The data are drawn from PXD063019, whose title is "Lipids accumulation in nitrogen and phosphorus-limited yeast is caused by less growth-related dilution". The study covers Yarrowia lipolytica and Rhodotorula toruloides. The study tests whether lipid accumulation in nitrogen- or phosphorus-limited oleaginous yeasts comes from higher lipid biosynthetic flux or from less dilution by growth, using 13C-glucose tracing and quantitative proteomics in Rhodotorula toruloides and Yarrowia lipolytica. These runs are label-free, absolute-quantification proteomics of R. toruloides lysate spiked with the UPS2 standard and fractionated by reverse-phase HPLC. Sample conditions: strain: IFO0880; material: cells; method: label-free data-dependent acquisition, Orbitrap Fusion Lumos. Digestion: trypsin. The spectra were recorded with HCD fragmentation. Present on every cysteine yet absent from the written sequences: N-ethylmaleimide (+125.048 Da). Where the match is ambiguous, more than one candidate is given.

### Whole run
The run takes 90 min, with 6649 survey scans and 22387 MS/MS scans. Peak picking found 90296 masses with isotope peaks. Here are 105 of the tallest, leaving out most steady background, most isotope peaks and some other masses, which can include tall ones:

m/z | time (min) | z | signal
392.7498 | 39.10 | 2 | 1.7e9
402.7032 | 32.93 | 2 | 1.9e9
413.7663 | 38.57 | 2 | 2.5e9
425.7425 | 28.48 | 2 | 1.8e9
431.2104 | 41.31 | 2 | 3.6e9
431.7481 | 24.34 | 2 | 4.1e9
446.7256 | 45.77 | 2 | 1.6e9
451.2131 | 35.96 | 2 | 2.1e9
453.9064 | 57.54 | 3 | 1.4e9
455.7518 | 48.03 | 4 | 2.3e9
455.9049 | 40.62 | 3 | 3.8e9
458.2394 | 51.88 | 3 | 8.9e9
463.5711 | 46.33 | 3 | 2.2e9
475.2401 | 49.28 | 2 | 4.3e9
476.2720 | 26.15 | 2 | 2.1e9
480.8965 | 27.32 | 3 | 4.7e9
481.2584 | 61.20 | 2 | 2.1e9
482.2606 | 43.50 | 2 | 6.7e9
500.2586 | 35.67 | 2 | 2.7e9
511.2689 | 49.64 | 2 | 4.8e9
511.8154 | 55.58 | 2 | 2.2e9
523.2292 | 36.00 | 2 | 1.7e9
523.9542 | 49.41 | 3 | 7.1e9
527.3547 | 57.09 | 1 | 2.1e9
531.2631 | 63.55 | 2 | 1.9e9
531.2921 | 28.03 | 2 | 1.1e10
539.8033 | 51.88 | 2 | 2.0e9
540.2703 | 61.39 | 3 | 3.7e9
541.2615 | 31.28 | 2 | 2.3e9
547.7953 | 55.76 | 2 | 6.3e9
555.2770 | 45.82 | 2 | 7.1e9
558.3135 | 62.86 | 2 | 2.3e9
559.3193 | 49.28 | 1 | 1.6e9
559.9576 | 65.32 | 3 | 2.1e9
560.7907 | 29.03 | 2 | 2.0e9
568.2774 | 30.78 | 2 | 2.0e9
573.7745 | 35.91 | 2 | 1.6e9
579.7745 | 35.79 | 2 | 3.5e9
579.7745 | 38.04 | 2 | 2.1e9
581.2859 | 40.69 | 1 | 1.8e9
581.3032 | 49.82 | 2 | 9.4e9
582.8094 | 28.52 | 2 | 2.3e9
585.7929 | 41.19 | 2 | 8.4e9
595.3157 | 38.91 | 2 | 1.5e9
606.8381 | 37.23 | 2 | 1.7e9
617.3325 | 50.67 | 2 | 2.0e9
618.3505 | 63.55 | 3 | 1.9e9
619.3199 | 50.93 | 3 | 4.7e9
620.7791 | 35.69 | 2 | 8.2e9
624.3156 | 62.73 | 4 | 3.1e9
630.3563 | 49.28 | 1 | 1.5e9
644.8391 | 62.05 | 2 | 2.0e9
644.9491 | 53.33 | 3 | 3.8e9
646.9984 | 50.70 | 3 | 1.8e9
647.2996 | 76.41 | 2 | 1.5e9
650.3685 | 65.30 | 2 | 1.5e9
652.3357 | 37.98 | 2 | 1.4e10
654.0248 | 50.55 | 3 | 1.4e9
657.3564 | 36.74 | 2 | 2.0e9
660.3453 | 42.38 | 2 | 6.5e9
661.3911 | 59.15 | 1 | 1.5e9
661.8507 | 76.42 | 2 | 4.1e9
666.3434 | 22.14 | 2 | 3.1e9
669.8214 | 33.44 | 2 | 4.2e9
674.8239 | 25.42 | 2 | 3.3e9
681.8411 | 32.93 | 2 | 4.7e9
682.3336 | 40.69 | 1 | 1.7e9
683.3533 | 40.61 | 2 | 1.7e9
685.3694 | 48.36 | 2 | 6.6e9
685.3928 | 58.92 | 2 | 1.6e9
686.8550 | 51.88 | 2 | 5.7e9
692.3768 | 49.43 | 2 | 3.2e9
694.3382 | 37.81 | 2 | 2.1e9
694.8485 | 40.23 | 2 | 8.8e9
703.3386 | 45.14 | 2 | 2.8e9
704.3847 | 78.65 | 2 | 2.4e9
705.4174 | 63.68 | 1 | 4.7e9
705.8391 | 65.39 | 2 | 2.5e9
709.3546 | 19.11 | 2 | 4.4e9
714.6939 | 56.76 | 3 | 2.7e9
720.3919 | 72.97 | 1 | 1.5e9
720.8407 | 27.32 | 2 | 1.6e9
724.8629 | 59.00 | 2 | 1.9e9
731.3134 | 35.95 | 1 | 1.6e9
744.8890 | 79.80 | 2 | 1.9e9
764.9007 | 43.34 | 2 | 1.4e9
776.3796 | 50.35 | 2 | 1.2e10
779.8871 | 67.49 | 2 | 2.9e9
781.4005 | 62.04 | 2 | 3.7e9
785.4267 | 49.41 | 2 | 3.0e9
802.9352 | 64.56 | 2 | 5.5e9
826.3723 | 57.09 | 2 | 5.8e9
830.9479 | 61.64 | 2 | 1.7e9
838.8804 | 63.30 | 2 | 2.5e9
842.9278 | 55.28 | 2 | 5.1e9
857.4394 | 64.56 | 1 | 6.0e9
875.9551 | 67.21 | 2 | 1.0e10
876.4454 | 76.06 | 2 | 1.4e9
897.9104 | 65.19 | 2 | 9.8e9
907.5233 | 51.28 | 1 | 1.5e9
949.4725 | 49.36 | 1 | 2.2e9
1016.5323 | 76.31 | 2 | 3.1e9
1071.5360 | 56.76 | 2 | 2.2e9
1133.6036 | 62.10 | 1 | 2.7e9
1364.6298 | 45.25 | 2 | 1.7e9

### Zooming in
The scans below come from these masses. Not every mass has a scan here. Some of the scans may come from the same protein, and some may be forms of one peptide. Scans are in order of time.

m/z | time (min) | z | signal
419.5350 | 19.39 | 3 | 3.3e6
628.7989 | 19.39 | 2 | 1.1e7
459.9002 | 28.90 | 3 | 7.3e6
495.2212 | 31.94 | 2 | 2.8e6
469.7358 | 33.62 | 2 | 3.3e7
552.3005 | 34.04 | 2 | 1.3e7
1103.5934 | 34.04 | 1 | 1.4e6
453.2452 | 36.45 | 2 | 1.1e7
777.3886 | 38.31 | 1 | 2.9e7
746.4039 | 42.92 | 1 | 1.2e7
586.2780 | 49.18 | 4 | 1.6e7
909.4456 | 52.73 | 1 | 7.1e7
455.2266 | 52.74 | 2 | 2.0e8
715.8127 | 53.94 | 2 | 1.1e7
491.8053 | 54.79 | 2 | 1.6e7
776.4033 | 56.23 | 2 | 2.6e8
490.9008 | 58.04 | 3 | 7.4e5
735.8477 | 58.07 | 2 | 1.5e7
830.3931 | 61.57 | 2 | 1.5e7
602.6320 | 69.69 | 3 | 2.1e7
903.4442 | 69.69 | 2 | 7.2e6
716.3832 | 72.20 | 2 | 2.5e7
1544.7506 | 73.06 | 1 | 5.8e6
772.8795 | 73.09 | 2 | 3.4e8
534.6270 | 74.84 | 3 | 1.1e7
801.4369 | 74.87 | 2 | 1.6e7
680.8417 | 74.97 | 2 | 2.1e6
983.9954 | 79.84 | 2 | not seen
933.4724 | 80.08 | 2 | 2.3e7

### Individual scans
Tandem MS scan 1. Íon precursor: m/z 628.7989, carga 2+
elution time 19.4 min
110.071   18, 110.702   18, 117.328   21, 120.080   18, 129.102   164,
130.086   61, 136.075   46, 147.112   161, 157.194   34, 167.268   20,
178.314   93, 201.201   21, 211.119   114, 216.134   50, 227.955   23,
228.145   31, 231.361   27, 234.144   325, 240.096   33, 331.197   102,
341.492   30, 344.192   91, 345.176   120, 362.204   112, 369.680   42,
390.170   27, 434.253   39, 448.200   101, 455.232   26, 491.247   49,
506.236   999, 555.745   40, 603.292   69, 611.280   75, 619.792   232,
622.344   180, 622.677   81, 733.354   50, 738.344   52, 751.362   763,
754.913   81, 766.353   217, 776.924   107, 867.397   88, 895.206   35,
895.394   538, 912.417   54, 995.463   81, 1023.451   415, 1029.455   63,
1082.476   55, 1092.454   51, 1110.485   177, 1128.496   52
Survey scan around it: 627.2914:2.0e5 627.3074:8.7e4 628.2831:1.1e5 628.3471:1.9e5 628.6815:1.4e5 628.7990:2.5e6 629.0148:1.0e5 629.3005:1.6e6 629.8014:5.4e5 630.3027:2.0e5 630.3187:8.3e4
Ion assignments:
147.112 y1 +K
234.144 y2 +S
362.204 y3 +Q
491.247 y4 +E
751.362 y6 +PY
1029.455 y8 +YD
228.145 b2 +AR
506.236 b4 +YD
603.292 b5 +P
766.353 b6 +Y
895.394 b7 +E
448.200 b7^2
1023.451 b8 +Q
1110.485 b9 +S
555.745 b9^2
129.102 y1-H2O
130.086 y1-NH3
216.134 y2-H2O
344.192 y3-H2O
345.176 y3-NH3
733.354 y6-H2O
211.119 b2-NH3
867.397 a7
995.463 a8
619.792 p-H2O^2
136.075 imm Y
Ranked matches:
1. ARYDPYEQSK (high)
Source protein: Elongator complex protein 3 (AAT19DRAFT_15189, A0A2T0A6H5)

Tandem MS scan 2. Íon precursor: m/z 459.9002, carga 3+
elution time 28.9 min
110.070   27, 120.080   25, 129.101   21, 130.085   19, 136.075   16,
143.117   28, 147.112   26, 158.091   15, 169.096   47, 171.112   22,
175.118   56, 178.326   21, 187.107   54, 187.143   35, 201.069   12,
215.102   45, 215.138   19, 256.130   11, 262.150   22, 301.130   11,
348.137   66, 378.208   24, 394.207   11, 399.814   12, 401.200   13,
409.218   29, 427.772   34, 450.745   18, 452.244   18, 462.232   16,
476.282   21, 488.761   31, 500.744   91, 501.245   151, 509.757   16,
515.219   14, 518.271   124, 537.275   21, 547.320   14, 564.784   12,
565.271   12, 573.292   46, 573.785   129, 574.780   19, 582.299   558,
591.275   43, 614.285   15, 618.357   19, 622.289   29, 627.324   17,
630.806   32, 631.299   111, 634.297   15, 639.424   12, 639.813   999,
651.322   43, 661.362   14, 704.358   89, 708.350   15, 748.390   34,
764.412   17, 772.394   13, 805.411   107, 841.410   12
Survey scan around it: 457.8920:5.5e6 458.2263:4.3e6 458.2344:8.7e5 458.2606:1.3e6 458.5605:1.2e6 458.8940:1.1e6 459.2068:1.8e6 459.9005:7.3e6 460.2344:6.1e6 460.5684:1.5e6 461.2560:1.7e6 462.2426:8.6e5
Ion assignments:
175.118 y1 +R
262.150 y2 +S
409.218 y3 +F
537.275 y4 +Q
651.322 y5 +N
764.412 y6 +I
518.271 y8^2 +DR
582.299 y9^2 +Q
639.813 y10^2 +D
215.102 b2 +VD
614.285 b5 +QDR
841.410 b7 +IN
158.091 y1-NH3
634.297 y5-NH3
452.244 y7-NH3^2
509.757 y8-NH3^2
573.292 y9-H2O^2
573.785 y9-NH3^2
630.806 y10-H2O^2
631.299 y10-NH3^2
187.107 a2
515.219 DQDR internal
120.080 imm F
Ranked matches:
1. VDQDRINQFSR (high)
Source protein: Prefoldin subunit 4 (FGENESH: predicted gene_2.28, A0A0K3C817)

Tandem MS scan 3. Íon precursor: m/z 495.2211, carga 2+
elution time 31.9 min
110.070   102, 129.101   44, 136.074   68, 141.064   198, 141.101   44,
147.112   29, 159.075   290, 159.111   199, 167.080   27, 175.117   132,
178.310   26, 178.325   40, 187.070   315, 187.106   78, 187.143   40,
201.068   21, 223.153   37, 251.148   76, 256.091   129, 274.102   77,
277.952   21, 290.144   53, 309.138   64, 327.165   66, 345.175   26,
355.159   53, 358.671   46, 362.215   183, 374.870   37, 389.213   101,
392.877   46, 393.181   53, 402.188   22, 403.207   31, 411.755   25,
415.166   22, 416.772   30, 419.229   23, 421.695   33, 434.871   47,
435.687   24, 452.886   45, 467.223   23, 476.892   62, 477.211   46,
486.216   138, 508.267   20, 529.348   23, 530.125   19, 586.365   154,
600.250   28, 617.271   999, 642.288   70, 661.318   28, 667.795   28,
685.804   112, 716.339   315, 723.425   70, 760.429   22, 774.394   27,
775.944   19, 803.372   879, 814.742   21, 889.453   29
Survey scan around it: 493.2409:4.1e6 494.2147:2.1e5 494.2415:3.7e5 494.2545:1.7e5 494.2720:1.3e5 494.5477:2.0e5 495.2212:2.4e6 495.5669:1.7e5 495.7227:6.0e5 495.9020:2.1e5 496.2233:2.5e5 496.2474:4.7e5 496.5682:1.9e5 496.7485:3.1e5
Ion assignments:
175.117 y1 +R
290.144 y2 +D
389.213 y3 +V
617.271 y4 +C
309.138 y4^2
716.339 y5 +V
358.671 y5^2
803.372 y6 +S
402.188 y6^2
187.070 b2 +GE
274.102 b3 +S
393.181 y6-H2O^2
256.091 b3-H2O
355.159 b4-H2O
159.075 a2
486.216 p-H2O^2
159.111 SV-CO internal
187.106 SV internal
415.166 SVC internal
Ranked matches:
1. GESVCVDR (high)
Source protein: Mitochondrial import inner membrane translocase subunit (FGENESH: predicted gene_1.218, A0A061AEZ8)

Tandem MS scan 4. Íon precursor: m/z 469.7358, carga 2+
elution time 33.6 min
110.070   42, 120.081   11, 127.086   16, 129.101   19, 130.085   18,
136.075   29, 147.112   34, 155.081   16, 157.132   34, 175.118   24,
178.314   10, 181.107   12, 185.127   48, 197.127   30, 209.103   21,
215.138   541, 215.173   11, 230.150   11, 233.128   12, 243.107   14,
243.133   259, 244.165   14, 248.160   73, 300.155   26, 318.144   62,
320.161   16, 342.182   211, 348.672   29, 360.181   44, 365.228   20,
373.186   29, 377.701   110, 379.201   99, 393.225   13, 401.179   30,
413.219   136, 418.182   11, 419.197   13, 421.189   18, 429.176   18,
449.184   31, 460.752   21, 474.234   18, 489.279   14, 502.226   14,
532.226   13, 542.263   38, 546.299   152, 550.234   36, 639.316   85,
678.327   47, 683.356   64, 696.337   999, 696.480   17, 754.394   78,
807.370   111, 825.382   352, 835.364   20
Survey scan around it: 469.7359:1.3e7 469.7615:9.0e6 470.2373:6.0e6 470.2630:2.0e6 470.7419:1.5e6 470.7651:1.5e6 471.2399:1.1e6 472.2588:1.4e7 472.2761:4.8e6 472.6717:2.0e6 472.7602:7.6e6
Ion assignments:
147.112 y1 +K
248.160 y2 +T
379.201 y3 +M
542.263 y4 +Y
639.316 y5 +P
320.161 y5^2
696.337 y6 +G
348.672 y6^2
825.382 y7 +E
243.133 b2 +LE
300.155 b3 +G
129.101 y1-H2O
130.085 y1-NH3
230.150 y2-H2O
678.327 y6-H2O
807.370 y7-H2O
215.138 a2
127.086 GP-CO internal
155.081 GP internal
318.144 GPY internal
449.184 GPYM internal
136.075 imm Y
Ranked matches:
1. LEGPYMTK (high)
Source protein: Elongator complex protein 3 (AAT19DRAFT_15189, A0A2T0A6H5)

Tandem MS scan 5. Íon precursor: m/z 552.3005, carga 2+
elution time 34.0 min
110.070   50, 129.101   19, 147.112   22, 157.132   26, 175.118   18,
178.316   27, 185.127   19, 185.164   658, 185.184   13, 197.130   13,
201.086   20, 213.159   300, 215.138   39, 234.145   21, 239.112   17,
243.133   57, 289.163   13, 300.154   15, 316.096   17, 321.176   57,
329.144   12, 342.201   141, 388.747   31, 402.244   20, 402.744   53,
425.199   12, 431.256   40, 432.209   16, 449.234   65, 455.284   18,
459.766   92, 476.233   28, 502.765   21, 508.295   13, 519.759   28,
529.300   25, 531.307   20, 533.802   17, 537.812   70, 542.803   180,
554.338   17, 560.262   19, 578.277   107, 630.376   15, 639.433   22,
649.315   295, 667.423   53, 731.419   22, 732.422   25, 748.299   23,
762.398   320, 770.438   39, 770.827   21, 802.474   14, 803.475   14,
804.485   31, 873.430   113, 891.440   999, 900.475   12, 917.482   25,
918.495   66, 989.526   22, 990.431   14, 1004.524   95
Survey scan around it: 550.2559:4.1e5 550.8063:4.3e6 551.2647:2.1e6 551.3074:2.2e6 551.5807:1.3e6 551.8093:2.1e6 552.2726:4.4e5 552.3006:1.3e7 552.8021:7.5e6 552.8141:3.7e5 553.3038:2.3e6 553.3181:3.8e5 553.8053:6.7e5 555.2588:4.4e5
Ion assignments:
147.112 y1 +K
234.145 y2 +S
321.176 y3 +S
449.234 y4 +Q
578.277 y5 +E
649.315 y6 +A
762.398 y7 +L
891.440 y8 +E
1004.524 y9 +I
502.765 y9^2
213.159 b2 +VI
342.201 b3 +E
455.284 b4 +L
129.101 y1-H2O
432.209 y4-NH3
560.262 y5-H2O
873.430 y8-H2O
185.164 a2
157.132 LA-CO internal
185.127 LA internal
201.086 AE internal
215.138 IE-CO internal
243.133 IE internal
329.144 AEQ internal
Ranked matches:
1. VIELAEQSSK (high)
Source protein: FGENESH: predicted gene_1.392 protein (FGENESH: predicted gene_1.392, A0A0K3CBL4)

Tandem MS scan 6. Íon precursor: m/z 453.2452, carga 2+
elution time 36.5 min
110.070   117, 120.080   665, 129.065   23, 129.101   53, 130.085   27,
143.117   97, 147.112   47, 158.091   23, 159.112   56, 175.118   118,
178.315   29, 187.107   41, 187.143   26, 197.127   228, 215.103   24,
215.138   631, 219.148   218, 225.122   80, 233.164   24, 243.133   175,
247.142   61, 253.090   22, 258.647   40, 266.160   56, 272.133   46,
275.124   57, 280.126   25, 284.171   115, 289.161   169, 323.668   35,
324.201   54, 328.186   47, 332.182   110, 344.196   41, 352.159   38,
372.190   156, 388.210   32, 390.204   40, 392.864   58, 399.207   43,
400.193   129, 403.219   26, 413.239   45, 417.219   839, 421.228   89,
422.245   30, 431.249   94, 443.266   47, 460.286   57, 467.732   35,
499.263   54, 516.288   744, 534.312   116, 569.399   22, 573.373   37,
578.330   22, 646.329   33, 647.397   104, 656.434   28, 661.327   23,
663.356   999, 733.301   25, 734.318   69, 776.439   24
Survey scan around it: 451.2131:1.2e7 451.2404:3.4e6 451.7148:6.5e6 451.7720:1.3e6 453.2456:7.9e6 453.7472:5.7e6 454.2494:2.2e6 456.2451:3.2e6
Ion assignments:
175.118 y1 +R
289.161 y2 +N
417.219 y3 +Q
516.288 y4 +V
258.647 y4^2
663.356 y5 +F
332.182 y5^2
776.439 y6 +L
243.133 b2 +EL
390.204 b3 +F
158.091 y1-NH3
272.133 y2-NH3
399.207 y3-H2O
400.193 y3-NH3
499.263 y4-NH3
646.329 y5-NH3
323.668 y5-NH3^2
225.122 b2-H2O
372.190 b3-H2O
215.138 a2
219.148 FV-CO internal
247.142 FV internal
120.080 imm F
Ranked matches:
1. ELFVQNR (high)
Source protein: BY PROTMAP: gi|647396754|emb|CDR39251.1| RHTO0S04e03246g1_1 [Rhodosporidium toruloides] (FGENESH: predicted gene_9.224, A0A0K3CK11)

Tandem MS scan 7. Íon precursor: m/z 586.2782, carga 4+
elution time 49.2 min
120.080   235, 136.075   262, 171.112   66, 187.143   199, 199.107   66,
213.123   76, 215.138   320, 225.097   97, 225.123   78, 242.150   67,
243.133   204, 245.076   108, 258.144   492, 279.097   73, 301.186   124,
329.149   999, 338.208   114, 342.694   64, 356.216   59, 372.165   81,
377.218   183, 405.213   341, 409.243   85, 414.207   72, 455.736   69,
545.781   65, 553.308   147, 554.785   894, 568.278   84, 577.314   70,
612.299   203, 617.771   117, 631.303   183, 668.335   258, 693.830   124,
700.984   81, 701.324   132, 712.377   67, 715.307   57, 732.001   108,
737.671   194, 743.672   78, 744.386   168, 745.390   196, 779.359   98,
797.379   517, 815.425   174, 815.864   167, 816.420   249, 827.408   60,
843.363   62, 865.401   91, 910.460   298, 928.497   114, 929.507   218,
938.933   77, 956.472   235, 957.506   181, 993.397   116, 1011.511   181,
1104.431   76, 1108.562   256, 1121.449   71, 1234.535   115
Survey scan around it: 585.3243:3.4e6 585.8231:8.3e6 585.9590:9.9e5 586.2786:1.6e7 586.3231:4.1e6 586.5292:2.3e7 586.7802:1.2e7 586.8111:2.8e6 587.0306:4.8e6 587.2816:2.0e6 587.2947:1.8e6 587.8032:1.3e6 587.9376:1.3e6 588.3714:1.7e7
Ion assignments:
553.308 y4
668.335 y5 +D
797.379 y6 +E
910.460 y7 +I
455.736 y7^2
1011.511 y8 +T
1108.562 y9 +P
554.785 y9^2
612.299 y10^2 +D
693.830 y11^2 +Y
815.864 y13^2 +DE
865.401 y14^2 +V
700.984 y17^3 +SHF
743.672 y18^3 +Q
242.150 b2 +IQ
712.377 b6
827.408 b7 +D
414.207 b7^2
1234.535 b10 +EYD
617.771 b10^2
545.781 y9-H2O^2
225.123 b2-NH3
301.186 a3
171.112 PT-CO internal
187.143 TI-CO internal
199.107 PT internal
215.138 TI internal
225.097 SH internal
243.133 IE internal
245.076 DE internal
279.097 YD internal
372.165 SHF internal
120.080 imm F
136.075 imm Y
701.324 y17^3 isotope
Ranked matches:
1. IQSHFVDEYDPTIEDSYRK (high)
Source protein: a variant or close relative of Ras family-domain containing protein (AAT19DRAFT_15883, A0A2T0A586)

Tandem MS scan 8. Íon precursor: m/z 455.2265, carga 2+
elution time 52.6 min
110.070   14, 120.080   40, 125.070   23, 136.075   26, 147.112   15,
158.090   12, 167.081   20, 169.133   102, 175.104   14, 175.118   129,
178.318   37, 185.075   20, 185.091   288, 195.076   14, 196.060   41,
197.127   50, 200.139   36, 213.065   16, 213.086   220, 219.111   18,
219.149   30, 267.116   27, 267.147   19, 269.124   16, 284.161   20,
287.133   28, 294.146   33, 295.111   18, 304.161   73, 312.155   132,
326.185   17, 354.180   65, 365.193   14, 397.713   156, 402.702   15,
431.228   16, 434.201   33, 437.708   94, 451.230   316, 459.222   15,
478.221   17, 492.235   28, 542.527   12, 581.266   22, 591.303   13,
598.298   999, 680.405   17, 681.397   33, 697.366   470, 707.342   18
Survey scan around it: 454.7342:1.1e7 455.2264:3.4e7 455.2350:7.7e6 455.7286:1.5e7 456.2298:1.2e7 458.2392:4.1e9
Ion assignments:
175.118 y1 +R
304.161 y2 +E
451.230 y3 +F
598.298 y4 +F
697.366 y5 +V
397.713 y6^2 +P
213.086 b2 +DP
312.155 b3 +V
459.222 b4 +F
158.090 y1-NH3
287.133 y2-NH3
434.201 y3-NH3
581.266 y4-NH3
195.076 b2-H2O
294.146 b3-H2O
185.091 a2
284.161 a3
431.228 a4
169.133 PV-CO internal
197.127 PV internal
120.080 imm F
Ranked matches:
1. DPVFFER (high)
Source protein: Argininosuccinate synthase (RHTO0S_04e10814g, A0A061AQK2)

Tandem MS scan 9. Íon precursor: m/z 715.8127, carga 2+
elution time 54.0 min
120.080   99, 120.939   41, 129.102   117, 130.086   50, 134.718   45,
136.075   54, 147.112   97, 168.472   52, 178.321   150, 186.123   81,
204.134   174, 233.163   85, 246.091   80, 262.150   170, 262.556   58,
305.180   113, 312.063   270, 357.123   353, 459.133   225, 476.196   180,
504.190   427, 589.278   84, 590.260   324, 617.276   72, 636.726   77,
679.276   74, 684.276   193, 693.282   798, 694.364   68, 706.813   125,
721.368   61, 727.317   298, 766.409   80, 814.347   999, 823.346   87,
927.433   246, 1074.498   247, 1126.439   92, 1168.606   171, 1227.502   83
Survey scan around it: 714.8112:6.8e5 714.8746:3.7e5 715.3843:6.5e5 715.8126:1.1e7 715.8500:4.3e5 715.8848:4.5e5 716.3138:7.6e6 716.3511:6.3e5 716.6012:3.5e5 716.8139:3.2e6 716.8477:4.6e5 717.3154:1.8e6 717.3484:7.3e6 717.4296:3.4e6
Ion assignments:
147.112 y1 +K
204.134 y2 +G
305.180 y3 +T
590.260 y5 +GC
727.317 y6 +H
814.347 y7 +S
927.433 y8 +I
1074.498 y9 +F
357.123 b2 +CQ
504.190 b3 +F
617.276 b4 +I
1126.439 b8
1227.502 b9 +T
129.102 y1-H2O
130.086 y1-NH3
186.123 y2-H2O
823.346 b6-H2O
476.196 a3
589.278 a4
706.813 p-H2O^2
120.080 imm F
Ranked matches:
1. CQFISHGCTGK (high)
Source protein: Argininosuccinate synthase (RHTO0S_04e10814g, A0A061AQK2)

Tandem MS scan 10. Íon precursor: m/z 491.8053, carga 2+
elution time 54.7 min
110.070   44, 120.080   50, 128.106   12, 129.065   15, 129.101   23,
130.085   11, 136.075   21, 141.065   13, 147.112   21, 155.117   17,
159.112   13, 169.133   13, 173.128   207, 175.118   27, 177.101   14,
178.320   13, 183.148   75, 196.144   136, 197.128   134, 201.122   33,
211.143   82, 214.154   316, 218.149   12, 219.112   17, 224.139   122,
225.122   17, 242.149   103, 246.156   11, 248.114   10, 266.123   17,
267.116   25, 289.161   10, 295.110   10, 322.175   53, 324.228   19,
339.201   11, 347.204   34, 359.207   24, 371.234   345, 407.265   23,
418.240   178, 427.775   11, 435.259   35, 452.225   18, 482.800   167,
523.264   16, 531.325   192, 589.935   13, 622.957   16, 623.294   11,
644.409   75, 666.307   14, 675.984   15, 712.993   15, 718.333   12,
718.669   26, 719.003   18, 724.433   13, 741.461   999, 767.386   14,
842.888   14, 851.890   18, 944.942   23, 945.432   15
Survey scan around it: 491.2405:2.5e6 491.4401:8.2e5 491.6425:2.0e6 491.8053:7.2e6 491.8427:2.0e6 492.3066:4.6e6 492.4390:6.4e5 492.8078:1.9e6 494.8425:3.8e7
Ion assignments:
175.118 y1 +R
246.156 y2 +A
347.204 y3 +T
418.240 y4 +A
531.325 y5 +I
644.409 y6 +L
741.461 y7 +P
371.234 y7^2
427.775 y8^2 +L
242.149 b2 +QL
339.201 b3 +P
724.433 y7-NH3
224.139 b2-H2O
225.122 b2-NH3
322.175 b3-NH3
435.259 b4-NH3
214.154 a2
482.800 p-H2O^2
183.148 LP-CO internal
211.143 LP internal
324.228 LPL internal
Ranked matches:
1. QLPLIATAR (high)
Source protein: FGENESH: predicted gene_1.392 protein (FGENESH: predicted gene_1.392, A0A0K3CBL4)

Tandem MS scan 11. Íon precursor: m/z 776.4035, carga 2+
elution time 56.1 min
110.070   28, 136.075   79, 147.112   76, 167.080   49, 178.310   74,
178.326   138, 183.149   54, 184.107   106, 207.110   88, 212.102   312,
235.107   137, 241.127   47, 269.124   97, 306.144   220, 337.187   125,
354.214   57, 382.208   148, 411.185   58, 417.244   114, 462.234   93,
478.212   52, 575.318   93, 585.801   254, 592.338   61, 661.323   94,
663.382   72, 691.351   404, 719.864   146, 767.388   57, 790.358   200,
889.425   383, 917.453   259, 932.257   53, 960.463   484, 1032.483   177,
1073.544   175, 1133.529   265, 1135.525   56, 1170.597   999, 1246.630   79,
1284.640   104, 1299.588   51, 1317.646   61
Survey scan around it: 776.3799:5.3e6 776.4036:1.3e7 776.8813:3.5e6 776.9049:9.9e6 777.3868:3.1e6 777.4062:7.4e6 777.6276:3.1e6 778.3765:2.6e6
Ion assignments:
147.112 y1 +K
417.244 y4 +AAQ
661.323 y6 +ED
790.358 y7 +E
889.425 y8 +V
960.463 y9 +A
1073.544 y10 +L
1170.597 y11 +P
585.801 y11^2
1284.640 y12 +N
691.351 y13^2 +P
719.864 y14^2 +G
382.208 b4
592.338 b6 +PL
663.382 b7 +A
462.234 b5-NH3
575.318 b6-NH3
354.214 a4
767.388 p-H2O^2
184.107 PN-CO internal
212.102 PN internal
269.124 GPN internal
Ranked matches:
1. LGPNPLAVEEDAAQK (high)
Source protein: Ubiquinol-cytochrome c chaperone domain-containing protein (AAT19DRAFT_12140, A0A2T0AFE4)

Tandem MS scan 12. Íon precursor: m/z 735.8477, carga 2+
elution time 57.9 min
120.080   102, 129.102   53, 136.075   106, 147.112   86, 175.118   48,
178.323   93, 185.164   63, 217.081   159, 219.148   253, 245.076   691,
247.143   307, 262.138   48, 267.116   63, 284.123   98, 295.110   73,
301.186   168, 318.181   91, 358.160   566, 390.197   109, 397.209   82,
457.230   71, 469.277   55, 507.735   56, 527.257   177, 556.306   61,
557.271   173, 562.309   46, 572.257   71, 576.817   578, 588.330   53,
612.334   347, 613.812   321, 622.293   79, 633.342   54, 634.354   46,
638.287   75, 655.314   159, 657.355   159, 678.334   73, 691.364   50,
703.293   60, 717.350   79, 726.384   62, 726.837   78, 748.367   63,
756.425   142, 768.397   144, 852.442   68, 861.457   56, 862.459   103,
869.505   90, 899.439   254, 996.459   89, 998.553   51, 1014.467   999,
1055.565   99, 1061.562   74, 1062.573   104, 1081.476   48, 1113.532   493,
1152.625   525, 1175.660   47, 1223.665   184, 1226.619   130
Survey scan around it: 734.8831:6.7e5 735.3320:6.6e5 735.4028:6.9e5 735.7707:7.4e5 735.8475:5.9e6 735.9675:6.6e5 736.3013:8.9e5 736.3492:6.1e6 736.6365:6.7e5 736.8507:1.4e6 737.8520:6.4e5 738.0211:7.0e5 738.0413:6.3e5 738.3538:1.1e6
Ion assignments:
147.112 y1 +K
262.138 y2 +D
390.197 y4 +GA
527.257 y5 +H
655.314 y6 +Q
768.397 y7 +I
899.439 y8 +M
1014.467 y9 +D
507.735 y9^2
1113.532 y10 +V
557.271 y10^2
1226.619 y11 +L
613.812 y11^2
678.334 y12^2 +E
245.076 b2 +DE
358.160 b3 +L
457.230 b4 +V
572.257 b5 +D
703.293 b6 +M
129.102 y1-H2O
638.287 y6-NH3
996.459 y9-H2O
217.081 a2
726.837 p-H2O^2
Ranked matches:
1. DELVDMIQHGADK (high)
Source protein: BY PROTMAP: gi|472584647|gb|EMS22233.1| chromatin remodelling complex ATPase chain ISW1 [Rhodosporidium toruloides NP11] gi|647399247|emb|CDR43812.1| RHTO0S08e06172g1_1 [Rhodosporidium toruloides] (FGENESH: predicted gene_5.508, A0A0K3CEV6)

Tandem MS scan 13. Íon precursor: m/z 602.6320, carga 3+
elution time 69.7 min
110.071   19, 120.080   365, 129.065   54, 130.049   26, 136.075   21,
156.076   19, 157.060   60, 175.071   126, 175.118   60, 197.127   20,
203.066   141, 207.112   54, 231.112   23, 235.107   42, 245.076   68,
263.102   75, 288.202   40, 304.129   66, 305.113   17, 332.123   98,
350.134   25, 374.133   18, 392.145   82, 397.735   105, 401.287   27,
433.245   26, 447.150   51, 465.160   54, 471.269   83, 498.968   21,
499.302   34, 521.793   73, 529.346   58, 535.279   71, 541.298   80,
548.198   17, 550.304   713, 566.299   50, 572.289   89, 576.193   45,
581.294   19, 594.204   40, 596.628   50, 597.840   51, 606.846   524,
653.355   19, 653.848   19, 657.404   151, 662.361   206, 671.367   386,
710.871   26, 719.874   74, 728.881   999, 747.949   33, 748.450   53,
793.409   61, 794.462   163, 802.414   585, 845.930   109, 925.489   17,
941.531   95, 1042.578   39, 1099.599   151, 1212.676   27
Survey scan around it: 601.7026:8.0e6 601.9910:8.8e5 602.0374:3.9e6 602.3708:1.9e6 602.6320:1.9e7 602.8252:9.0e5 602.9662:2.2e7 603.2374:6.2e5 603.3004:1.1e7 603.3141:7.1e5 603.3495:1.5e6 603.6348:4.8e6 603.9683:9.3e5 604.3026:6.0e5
Ion assignments:
175.118 y1 +R
288.202 y2 +L
401.287 y3 +I
529.346 y4 +Q
657.404 y5 +Q
794.462 y6 +H
397.735 y6^2
941.531 y7 +F
471.269 y7^2
1042.578 y8 +T
521.793 y8^2
1099.599 y9 +G
550.304 y9^2
1212.676 y10 +I
606.846 y10^2
671.367 y11^2 +E
728.881 y12^2 +D
802.414 y13^2 +F
535.279 y13^3
845.930 y14^2 +S
203.066 b2 +N[Deamidated]S
350.134 b3 +F
465.160 b4 +D
594.204 b5 +E
541.298 y9-H2O^2
597.840 y10-H2O^2
662.361 y11-H2O^2
719.874 y12-H2O^2
793.409 y13-H2O^2
332.123 b3-H2O
447.150 b4-H2O
576.193 b5-H2O
175.071 a2
596.628 p-H2O^3
207.112 SF-CO internal
235.107 SF internal
245.076 DE internal
263.102 FD internal
374.133 FDE-H2O internal
392.145 FDE internal
110.071 imm H
120.080 imm F
Ranked matches:
1. N[Deamidated]SFDEIGTFHQQILR (high)
Source protein: Ras family-domain containing protein (AAT19DRAFT_15883, A0A2T0A586)

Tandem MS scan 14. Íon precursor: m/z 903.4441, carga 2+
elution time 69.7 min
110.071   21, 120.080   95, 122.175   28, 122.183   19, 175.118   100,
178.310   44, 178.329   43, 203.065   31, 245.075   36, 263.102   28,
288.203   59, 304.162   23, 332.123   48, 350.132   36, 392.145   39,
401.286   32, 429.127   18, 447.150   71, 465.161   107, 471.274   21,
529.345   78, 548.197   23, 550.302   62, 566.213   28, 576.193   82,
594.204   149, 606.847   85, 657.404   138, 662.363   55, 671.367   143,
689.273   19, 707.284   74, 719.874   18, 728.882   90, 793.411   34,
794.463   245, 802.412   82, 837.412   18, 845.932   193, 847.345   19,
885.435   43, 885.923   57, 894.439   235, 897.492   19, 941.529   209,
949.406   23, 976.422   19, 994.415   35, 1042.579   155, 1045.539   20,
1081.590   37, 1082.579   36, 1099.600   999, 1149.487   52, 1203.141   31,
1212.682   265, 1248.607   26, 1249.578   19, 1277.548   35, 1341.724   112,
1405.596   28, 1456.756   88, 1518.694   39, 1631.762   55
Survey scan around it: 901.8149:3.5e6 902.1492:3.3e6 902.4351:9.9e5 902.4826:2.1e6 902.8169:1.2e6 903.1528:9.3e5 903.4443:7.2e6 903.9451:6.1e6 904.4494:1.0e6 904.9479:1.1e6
Same neutral mass as scan 13, at another charge and at about the same time. Shared peaks include scan 13's y9, y9^2, y10, y10^2, y11^2, y12^2, y13^2 and y14^2.
Ion assignments:
175.118 y1 +R
288.203 y2 +L
401.286 y3 +I
529.345 y4 +Q
657.404 y5 +Q
794.463 y6 +H
941.529 y7 +F
471.274 y7^2
1042.579 y8 +T
1099.600 y9 +G
550.302 y9^2
1212.682 y10 +I
606.847 y10^2
1341.724 y11 +E
671.367 y11^2
1456.756 y12 +D
728.882 y12^2
802.412 y13^2 +F
845.932 y14^2 +S
203.065 b2 +N[Deamidated]S
350.132 b3 +F
465.161 b4 +D
594.204 b5 +E
707.284 b6 +I
1149.487 b10
1277.548 b11 +Q
1405.596 b12 +Q
1518.694 b13 +I
1631.762 b14 +L
1081.590 y9-H2O
1082.579 y9-NH3
662.363 y11-H2O^2
719.874 y12-H2O^2
793.411 y13-H2O^2
837.412 y14-NH3^2
332.123 b3-H2O
447.150 b4-H2O
576.193 b5-H2O
689.273 b6-H2O
847.345 b8-H2O
994.415 b9-H2O
894.439 p-H2O^2
245.075 DE internal
263.102 FD internal
392.145 FDE internal
110.071 imm H
120.080 imm F
Ranked matches:
1. N[Deamidated]SFDEIGTFHQQILR (high)
Source protein: Ras family-domain containing protein (AAT19DRAFT_15883, A0A2T0A586)

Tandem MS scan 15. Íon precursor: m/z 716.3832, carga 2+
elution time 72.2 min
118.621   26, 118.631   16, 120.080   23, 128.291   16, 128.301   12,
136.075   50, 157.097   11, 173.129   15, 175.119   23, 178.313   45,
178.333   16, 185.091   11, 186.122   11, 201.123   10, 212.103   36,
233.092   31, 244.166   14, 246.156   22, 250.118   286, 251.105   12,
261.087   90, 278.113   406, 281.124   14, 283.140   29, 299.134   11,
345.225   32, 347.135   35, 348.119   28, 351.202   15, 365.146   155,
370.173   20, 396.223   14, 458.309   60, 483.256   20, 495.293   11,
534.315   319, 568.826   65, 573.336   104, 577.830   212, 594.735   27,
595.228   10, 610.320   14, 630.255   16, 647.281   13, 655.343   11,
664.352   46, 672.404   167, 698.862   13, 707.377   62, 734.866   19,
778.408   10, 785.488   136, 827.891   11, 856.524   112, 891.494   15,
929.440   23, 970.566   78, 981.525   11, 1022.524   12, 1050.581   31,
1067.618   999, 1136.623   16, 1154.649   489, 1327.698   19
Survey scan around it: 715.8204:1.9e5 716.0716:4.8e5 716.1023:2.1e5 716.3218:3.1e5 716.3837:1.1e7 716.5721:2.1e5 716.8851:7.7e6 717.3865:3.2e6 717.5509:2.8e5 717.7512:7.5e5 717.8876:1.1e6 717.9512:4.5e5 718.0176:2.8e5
Ion assignments:
175.119 y1 +R
246.156 y2 +A
345.225 y3 +V
458.309 y4 +I
573.336 y5 +D
672.404 y6 +V
785.488 y7 +L
856.524 y8 +A
970.566 y9 +N
1067.618 y10 +P
534.315 y10^2
1154.649 y11 +S
577.830 y11^2
278.113 b2 +NY
365.146 b3 +S
647.281 b6 +PNA
568.826 y11-H2O^2
261.087 b2-NH3
347.135 b3-H2O
348.119 b3-NH3
630.255 b6-NH3
250.118 a2
707.377 p-H2O^2
157.097 SP-CO internal
185.091 SP internal
212.103 PN internal
233.092 YS-H2O internal
251.105 YS internal
281.124 SPN-H2O internal
283.140 PNA internal
299.134 SPN internal
370.173 SPNA internal
396.223 PNAL internal
495.293 PNALV internal
610.320 PNALVD internal
136.075 imm Y
Ranked matches:
1. NYSPNALVDIVAR (high)
Source protein: Elongator complex protein 3 (AAT19DRAFT_15189, A0A2T0A6H5)

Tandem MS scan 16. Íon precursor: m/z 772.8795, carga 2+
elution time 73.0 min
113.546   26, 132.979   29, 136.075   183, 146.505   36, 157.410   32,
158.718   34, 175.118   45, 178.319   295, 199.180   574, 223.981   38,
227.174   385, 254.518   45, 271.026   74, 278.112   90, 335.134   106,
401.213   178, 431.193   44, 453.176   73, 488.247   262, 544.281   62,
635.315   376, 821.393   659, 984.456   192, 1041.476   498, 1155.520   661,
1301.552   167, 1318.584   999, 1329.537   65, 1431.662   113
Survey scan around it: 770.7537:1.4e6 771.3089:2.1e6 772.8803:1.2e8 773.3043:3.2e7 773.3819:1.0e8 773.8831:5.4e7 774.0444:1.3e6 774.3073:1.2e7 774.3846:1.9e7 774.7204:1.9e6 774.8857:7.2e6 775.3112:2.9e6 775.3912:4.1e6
Ion assignments:
175.118 y1 +R
401.213 y3 +PE
488.247 y4 +S
635.315 y5 +F
821.393 y6 +W
984.456 y7 +Y
1041.476 y8 +G
1155.520 y9 +N
1318.584 y10 +Y
1431.662 y11 +L
227.174 b2 +IL
1301.552 y10-NH3
544.281 b5-NH3
199.180 a2
278.112 YN internal
335.134 YNG internal
136.075 imm Y
Ranked matches:
1. ILYNGYWFSPER (high)
Source protein: Argininosuccinate synthase (RHTO0S_04e10814g, A0A061AQK2)

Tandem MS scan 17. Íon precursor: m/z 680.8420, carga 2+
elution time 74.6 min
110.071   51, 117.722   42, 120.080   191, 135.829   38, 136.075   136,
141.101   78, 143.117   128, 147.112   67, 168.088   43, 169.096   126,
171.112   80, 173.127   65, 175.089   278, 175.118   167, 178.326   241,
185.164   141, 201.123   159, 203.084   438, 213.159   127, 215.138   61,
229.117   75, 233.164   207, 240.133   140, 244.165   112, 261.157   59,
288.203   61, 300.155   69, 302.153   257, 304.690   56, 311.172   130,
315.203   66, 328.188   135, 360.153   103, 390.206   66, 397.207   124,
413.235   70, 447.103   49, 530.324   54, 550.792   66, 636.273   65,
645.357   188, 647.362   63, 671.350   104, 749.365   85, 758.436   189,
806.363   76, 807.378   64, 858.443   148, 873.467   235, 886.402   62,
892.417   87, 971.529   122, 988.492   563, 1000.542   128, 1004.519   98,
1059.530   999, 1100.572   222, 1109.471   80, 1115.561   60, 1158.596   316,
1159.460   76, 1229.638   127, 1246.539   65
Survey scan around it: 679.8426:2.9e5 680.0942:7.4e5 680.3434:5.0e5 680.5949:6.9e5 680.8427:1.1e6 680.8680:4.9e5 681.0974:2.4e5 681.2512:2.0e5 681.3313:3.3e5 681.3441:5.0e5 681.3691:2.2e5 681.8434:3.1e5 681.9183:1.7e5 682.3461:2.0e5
Ion assignments:
175.118 y1 +R
288.203 y2 +I
530.324 y4 +EI
645.357 y5 +D
758.436 y6 +I
873.467 y7 +D
988.492 y8 +D
1059.530 y9 +A
1158.596 y10 +V
1229.638 y11 +A
203.084 b2 +MA
302.153 b3 +V
175.089 a2
143.117 AV-CO internal
171.112 AV internal
201.123 DI-CO internal
229.117 DI internal
Ranked matches:
1. MAVADDIDEIIR (high)
Source protein: BY PROTMAP: gi|472584647|gb|EMS22233.1| chromatin remodelling complex ATPase chain ISW1 [Rhodosporidium toruloides NP11] gi|647399247|emb|CDR43812.1| RHTO0S08e06172g1_1 [Rhodosporidium toruloides] (FGENESH: predicted gene_5.508, A0A0K3CEV6)

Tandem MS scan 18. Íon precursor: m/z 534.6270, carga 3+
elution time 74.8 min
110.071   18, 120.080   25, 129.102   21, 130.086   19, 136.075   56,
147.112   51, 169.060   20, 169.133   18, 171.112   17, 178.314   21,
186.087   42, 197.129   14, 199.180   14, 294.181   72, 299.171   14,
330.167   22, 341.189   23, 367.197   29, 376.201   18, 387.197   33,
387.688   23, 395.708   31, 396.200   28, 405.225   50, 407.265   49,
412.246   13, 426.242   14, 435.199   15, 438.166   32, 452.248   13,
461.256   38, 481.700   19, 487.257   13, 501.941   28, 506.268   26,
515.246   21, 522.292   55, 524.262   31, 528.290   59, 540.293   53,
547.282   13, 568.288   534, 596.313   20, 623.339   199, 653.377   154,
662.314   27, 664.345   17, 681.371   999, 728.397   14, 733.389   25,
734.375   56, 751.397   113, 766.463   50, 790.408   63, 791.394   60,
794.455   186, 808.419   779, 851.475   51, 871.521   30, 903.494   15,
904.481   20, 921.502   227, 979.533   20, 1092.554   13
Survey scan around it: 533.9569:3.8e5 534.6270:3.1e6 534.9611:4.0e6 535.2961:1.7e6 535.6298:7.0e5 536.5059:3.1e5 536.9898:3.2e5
Ion assignments:
147.112 y1 +K
294.181 y2 +F
407.265 y3 +L
522.292 y4 +D
623.339 y5 +T
751.397 y6 +Q
376.201 y6^2
808.419 y7 +G
921.502 y8 +L
461.256 y8^2
405.225 b3 +RFT
568.288 b4 +Y
681.371 b5 +L
341.189 b5^2
794.455 b6 +L
851.475 b7 +G
426.242 b7^2
979.533 b8 +Q
129.102 y1-H2O
130.086 y1-NH3
733.389 y6-H2O
734.375 y6-NH3
367.197 y6-H2O^2
790.408 y7-H2O
791.394 y7-NH3
395.708 y7-H2O^2
396.200 y7-NH3^2
903.494 y8-H2O
904.481 y8-NH3
452.248 y8-H2O^2
664.345 b5-NH3
540.293 a4
653.377 a5
766.463 a6
171.112 LG internal
186.087 GQ internal
299.171 LGQ internal
330.167 TDL internal
120.080 imm F
136.075 imm Y
Ranked matches:
1. RFTYLLGQTDLFK (high)
Source protein: BY PROTMAP: gi|472584647|gb|EMS22233.1| chromatin remodelling complex ATPase chain ISW1 [Rhodosporidium toruloides NP11] gi|647399247|emb|CDR43812.1| RHTO0S08e06172g1_1 [Rhodosporidium toruloides] (FGENESH: predicted gene_5.508, A0A0K3CEV6)

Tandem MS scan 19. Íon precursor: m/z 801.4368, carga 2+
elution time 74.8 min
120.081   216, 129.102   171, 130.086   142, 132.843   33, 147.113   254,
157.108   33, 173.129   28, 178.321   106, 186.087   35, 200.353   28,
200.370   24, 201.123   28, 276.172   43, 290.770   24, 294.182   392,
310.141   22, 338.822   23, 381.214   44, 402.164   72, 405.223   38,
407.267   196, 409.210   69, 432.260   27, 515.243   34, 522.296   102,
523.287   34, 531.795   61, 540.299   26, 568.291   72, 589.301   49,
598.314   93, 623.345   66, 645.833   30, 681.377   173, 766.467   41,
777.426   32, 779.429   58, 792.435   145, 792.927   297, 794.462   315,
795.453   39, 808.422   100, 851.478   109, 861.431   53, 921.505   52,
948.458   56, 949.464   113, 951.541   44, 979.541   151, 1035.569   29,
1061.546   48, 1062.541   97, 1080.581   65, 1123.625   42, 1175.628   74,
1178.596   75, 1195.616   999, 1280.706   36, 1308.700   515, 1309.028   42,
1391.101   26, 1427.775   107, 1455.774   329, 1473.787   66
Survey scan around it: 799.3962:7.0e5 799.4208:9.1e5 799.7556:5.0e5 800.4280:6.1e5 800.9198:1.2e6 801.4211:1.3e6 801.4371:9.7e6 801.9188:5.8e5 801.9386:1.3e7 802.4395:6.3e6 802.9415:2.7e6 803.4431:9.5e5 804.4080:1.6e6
The same neutral mass as scan 18, in a different charge state and at about the same time. Shared peaks include that scan's b8, y1, y2, y3, y4, y5, y7 and y8.
Ion assignments:
147.113 y1 +K
294.182 y2 +F
407.267 y3 +L
522.296 y4 +D
623.345 y5 +T
808.422 y7 +GQ
921.505 y8 +L
405.223 b3 +RFT
568.291 b4 +Y
681.377 b5 +L
794.462 b6 +L
851.478 b7 +G
979.541 b8 +Q
1080.581 b9 +T
1195.616 b10 +D
598.314 b10^2
1308.700 b11 +L
1455.774 b12 +F
129.102 y1-H2O
130.086 y1-NH3
276.172 y2-H2O
1280.706 y11-H2O
1427.775 y12-H2O
777.426 b6-NH3
531.795 b9-H2O^2
1178.596 b10-NH3
589.301 b10-H2O^2
540.299 a4
766.467 a6
951.541 a8
792.435 p-H2O^2
792.927 p-NH3^2
186.087 GQ internal
402.164 GQTD internal
120.081 imm F
Ranked matches:
1. RFTYLLGQTDLFK (high)
Source protein: BY PROTMAP: gi|472584647|gb|EMS22233.1| chromatin remodelling complex ATPase chain ISW1 [Rhodosporidium toruloides NP11] gi|647399247|emb|CDR43812.1| RHTO0S08e06172g1_1 [Rhodosporidium toruloides] (FGENESH: predicted gene_5.508, A0A0K3CEV6)

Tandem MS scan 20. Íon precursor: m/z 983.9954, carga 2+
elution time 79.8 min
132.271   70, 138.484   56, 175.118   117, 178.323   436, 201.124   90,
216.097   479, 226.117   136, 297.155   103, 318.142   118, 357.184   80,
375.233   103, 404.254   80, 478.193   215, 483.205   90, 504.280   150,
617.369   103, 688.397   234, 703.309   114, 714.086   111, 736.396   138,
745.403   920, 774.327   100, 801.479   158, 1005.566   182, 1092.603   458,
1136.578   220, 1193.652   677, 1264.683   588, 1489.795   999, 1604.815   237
Ion assignments:
175.118 y1 +R
375.233 y3 +SI
504.280 y4 +E
617.369 y5 +I
688.397 y6 +A
801.479 y7 +I
1005.566 y9 +GF
1092.603 y10 +S
1193.652 y11 +T
1264.683 y12 +A
1489.795 y14 +PQ
745.403 y14^2
1604.815 y15 +D
216.097 b2 +TN
478.193 b4 +FD
703.309 b6 +PQ
774.327 b7 +A
736.396 y14-H2O^2
201.124 SI internal
226.117 PQ internal
297.155 PQA internal
Ranked matches:
1. TNFDPQATSGFIAIESIR (high)
Source protein: Argininosuccinate synthase (RHTO0S_04e10814g, A0A061AQK2)

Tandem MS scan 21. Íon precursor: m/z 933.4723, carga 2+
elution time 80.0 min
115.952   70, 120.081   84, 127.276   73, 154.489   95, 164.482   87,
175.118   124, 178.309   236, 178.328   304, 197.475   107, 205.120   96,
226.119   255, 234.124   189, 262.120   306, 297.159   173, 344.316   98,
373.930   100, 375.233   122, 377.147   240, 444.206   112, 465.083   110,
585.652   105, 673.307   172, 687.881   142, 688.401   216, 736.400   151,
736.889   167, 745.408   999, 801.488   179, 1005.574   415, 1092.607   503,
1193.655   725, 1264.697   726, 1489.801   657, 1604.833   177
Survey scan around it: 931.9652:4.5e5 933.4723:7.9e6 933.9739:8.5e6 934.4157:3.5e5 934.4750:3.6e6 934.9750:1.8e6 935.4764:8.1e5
Against scan 20, this peptide measures about 101.05 Da lighter. Shared peaks include scan 20's y7, y9, y10, y11, y12, y14, y14^2 and y15. Moved by the same mass: scan 20's b4 to 377.147 (b3 here).
Ion assignments:
175.118 y1 +R
375.233 y3 +SI
688.401 y6 +AIE
801.488 y7 +I
1005.574 y9 +GF
1092.607 y10 +S
1193.655 y11 +T
1264.697 y12 +A
1489.801 y14 +PQ
745.408 y14^2
1604.833 y15 +D
262.120 b2 +NF
377.147 b3 +D
687.881 y13-H2O^2
736.400 y14-H2O^2
736.889 y14-NH3^2
234.124 a2
226.119 PQ internal
297.159 PQA internal
120.081 imm F
Ranked matches:
1. NFDPQATSGFIAIESIR (high)
Source protein: Argininosuccinate synthase (RHTO0S_04e10814g, A0A061AQK2)

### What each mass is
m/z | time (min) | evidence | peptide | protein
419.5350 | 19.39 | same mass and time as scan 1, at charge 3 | ARYDPYEQSK | Elongator complex protein 3 (A0A2T0A6H5)
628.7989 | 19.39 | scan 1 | ARYDPYEQSK | Elongator complex protein 3 (A0A2T0A6H5)
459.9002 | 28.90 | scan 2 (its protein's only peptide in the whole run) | VDQDRINQFSR | Prefoldin subunit 4 (A0A0K3C817) (rests on one peptide)
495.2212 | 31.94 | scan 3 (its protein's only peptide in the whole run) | GESVCVDR | Mitochondrial import inner membrane translocase subunit (A0A061AEZ8) (rests on one peptide)
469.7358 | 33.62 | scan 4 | LEGPYMTK | Elongator complex protein 3 (A0A2T0A6H5)
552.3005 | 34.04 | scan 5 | VIELAEQSSK | FGENESH: predicted gene_1.392 protein (A0A0K3CBL4)
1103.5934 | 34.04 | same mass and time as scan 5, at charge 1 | VIELAEQSSK | FGENESH: predicted gene_1.392 protein (A0A0K3CBL4)
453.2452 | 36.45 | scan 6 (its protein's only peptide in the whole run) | ELFVQNR | BY PROTMAP: gi|647396754|emb|CDR39251.1| RHTO0S04e03246g1_1 [Rhodosporidium toruloides] (A0A0K3CK11) (rests on one peptide)
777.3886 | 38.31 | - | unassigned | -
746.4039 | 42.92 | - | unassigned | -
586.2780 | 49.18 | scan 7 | IQSHFVDEYDPTIEDSYRK | a variant or close relative of Ras family-domain containing protein (A0A2T0A586)
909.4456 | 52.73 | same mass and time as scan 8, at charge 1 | DPVFFER | Argininosuccinate synthase (A0A061AQK2)
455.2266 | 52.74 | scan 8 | DPVFFER | Argininosuccinate synthase (A0A061AQK2)
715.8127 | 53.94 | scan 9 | CQFISHGCTGK | Argininosuccinate synthase (A0A061AQK2)
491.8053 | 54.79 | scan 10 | QLPLIATAR | FGENESH: predicted gene_1.392 protein (A0A0K3CBL4)
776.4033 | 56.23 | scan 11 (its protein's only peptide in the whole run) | LGPNPLAVEEDAAQK | Ubiquinol-cytochrome c chaperone domain-containing protein (A0A2T0AFE4) (rests on one peptide)
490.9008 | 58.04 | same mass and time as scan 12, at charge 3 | DELVDMIQHGADK | BY PROTMAP: gi|472584647|gb|EMS22233.1| chromatin remodelling complex ATPase chain ISW1 [Rhodosporidium toruloides NP11] gi|647399247|emb|CDR43812.1| RHTO0S08e06172g1_1 [Rhodosporidium toruloides] (A0A0K3CEV6)
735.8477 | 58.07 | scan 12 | DELVDMIQHGADK | BY PROTMAP: gi|472584647|gb|EMS22233.1| chromatin remodelling complex ATPase chain ISW1 [Rhodosporidium toruloides NP11] gi|647399247|emb|CDR43812.1| RHTO0S08e06172g1_1 [Rhodosporidium toruloides] (A0A0K3CEV6)
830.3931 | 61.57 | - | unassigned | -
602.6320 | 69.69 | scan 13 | N[Deamidated]SFDEIGTFHQQILR | Ras family-domain containing protein (A0A2T0A586)
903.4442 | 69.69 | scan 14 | N[Deamidated]SFDEIGTFHQQILR | Ras family-domain containing protein (A0A2T0A586)
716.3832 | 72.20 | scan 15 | NYSPNALVDIVAR | Elongator complex protein 3 (A0A2T0A6H5)
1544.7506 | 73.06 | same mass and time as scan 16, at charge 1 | ILYNGYWFSPER | Argininosuccinate synthase (A0A061AQK2)
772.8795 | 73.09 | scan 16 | ILYNGYWFSPER | Argininosuccinate synthase (A0A061AQK2)
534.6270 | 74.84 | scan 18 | RFTYLLGQTDLFK | BY PROTMAP: gi|472584647|gb|EMS22233.1| chromatin remodelling complex ATPase chain ISW1 [Rhodosporidium toruloides NP11] gi|647399247|emb|CDR43812.1| RHTO0S08e06172g1_1 [Rhodosporidium toruloides] (A0A0K3CEV6)
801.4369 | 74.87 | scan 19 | RFTYLLGQTDLFK | BY PROTMAP: gi|472584647|gb|EMS22233.1| chromatin remodelling complex ATPase chain ISW1 [Rhodosporidium toruloides NP11] gi|647399247|emb|CDR43812.1| RHTO0S08e06172g1_1 [Rhodosporidium toruloides] (A0A0K3CEV6)
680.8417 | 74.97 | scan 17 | MAVADDIDEIIR | BY PROTMAP: gi|472584647|gb|EMS22233.1| chromatin remodelling complex ATPase chain ISW1 [Rhodosporidium toruloides NP11] gi|647399247|emb|CDR43812.1| RHTO0S08e06172g1_1 [Rhodosporidium toruloides] (A0A0K3CEV6)
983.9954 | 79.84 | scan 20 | TNFDPQATSGFIAIESIR | Argininosuccinate synthase (A0A061AQK2)
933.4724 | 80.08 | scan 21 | NFDPQATSGFIAIESIR | Argininosuccinate synthase (A0A061AQK2)

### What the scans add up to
- Scans 1, 4 and 15: 3 peptides of Elongator complex protein 3 (AAT19DRAFT_15189, A0A2T0A6H5). These scans cover residues 138-147, 337-349 and 538-545 of its 556 residues.
- Scans 5 and 10: 2 peptides of FGENESH: predicted gene_1.392 protein (FGENESH: predicted gene_1.392, A0A0K3CBL4). These scans cover residues 263-271 and 379-388 of its 395 residues.
- Scans 7, 13 and 14: 2 peptides of Ras family-domain containing protein (AAT19DRAFT_15883, A0A2T0A586) or of its close relatives.
- Scans 8, 9, 16, 20 and 21: 5 peptides of Argininosuccinate synthase (RHTO0S_04e10814g, A0A061AQK2). These scans cover residues 117-127, 153-159, 336-347 and 398-415 of its 442 residues.
- Scans 12, 17, 18 and 19: 3 peptides of BY PROTMAP: gi|472584647|gb|EMS22233.1| chromatin remodelling complex ATPase chain ISW1 [Rhodosporidium toruloides NP11] gi|647399247|emb|CDR43812.1| RHTO0S08e06172g1_1 [Rhodosporidium toruloides] (FGENESH: predicted gene_5.508, A0A0K3CEV6). These scans cover residues 115-127, 705-717 and 725-736 of its 1156 residues.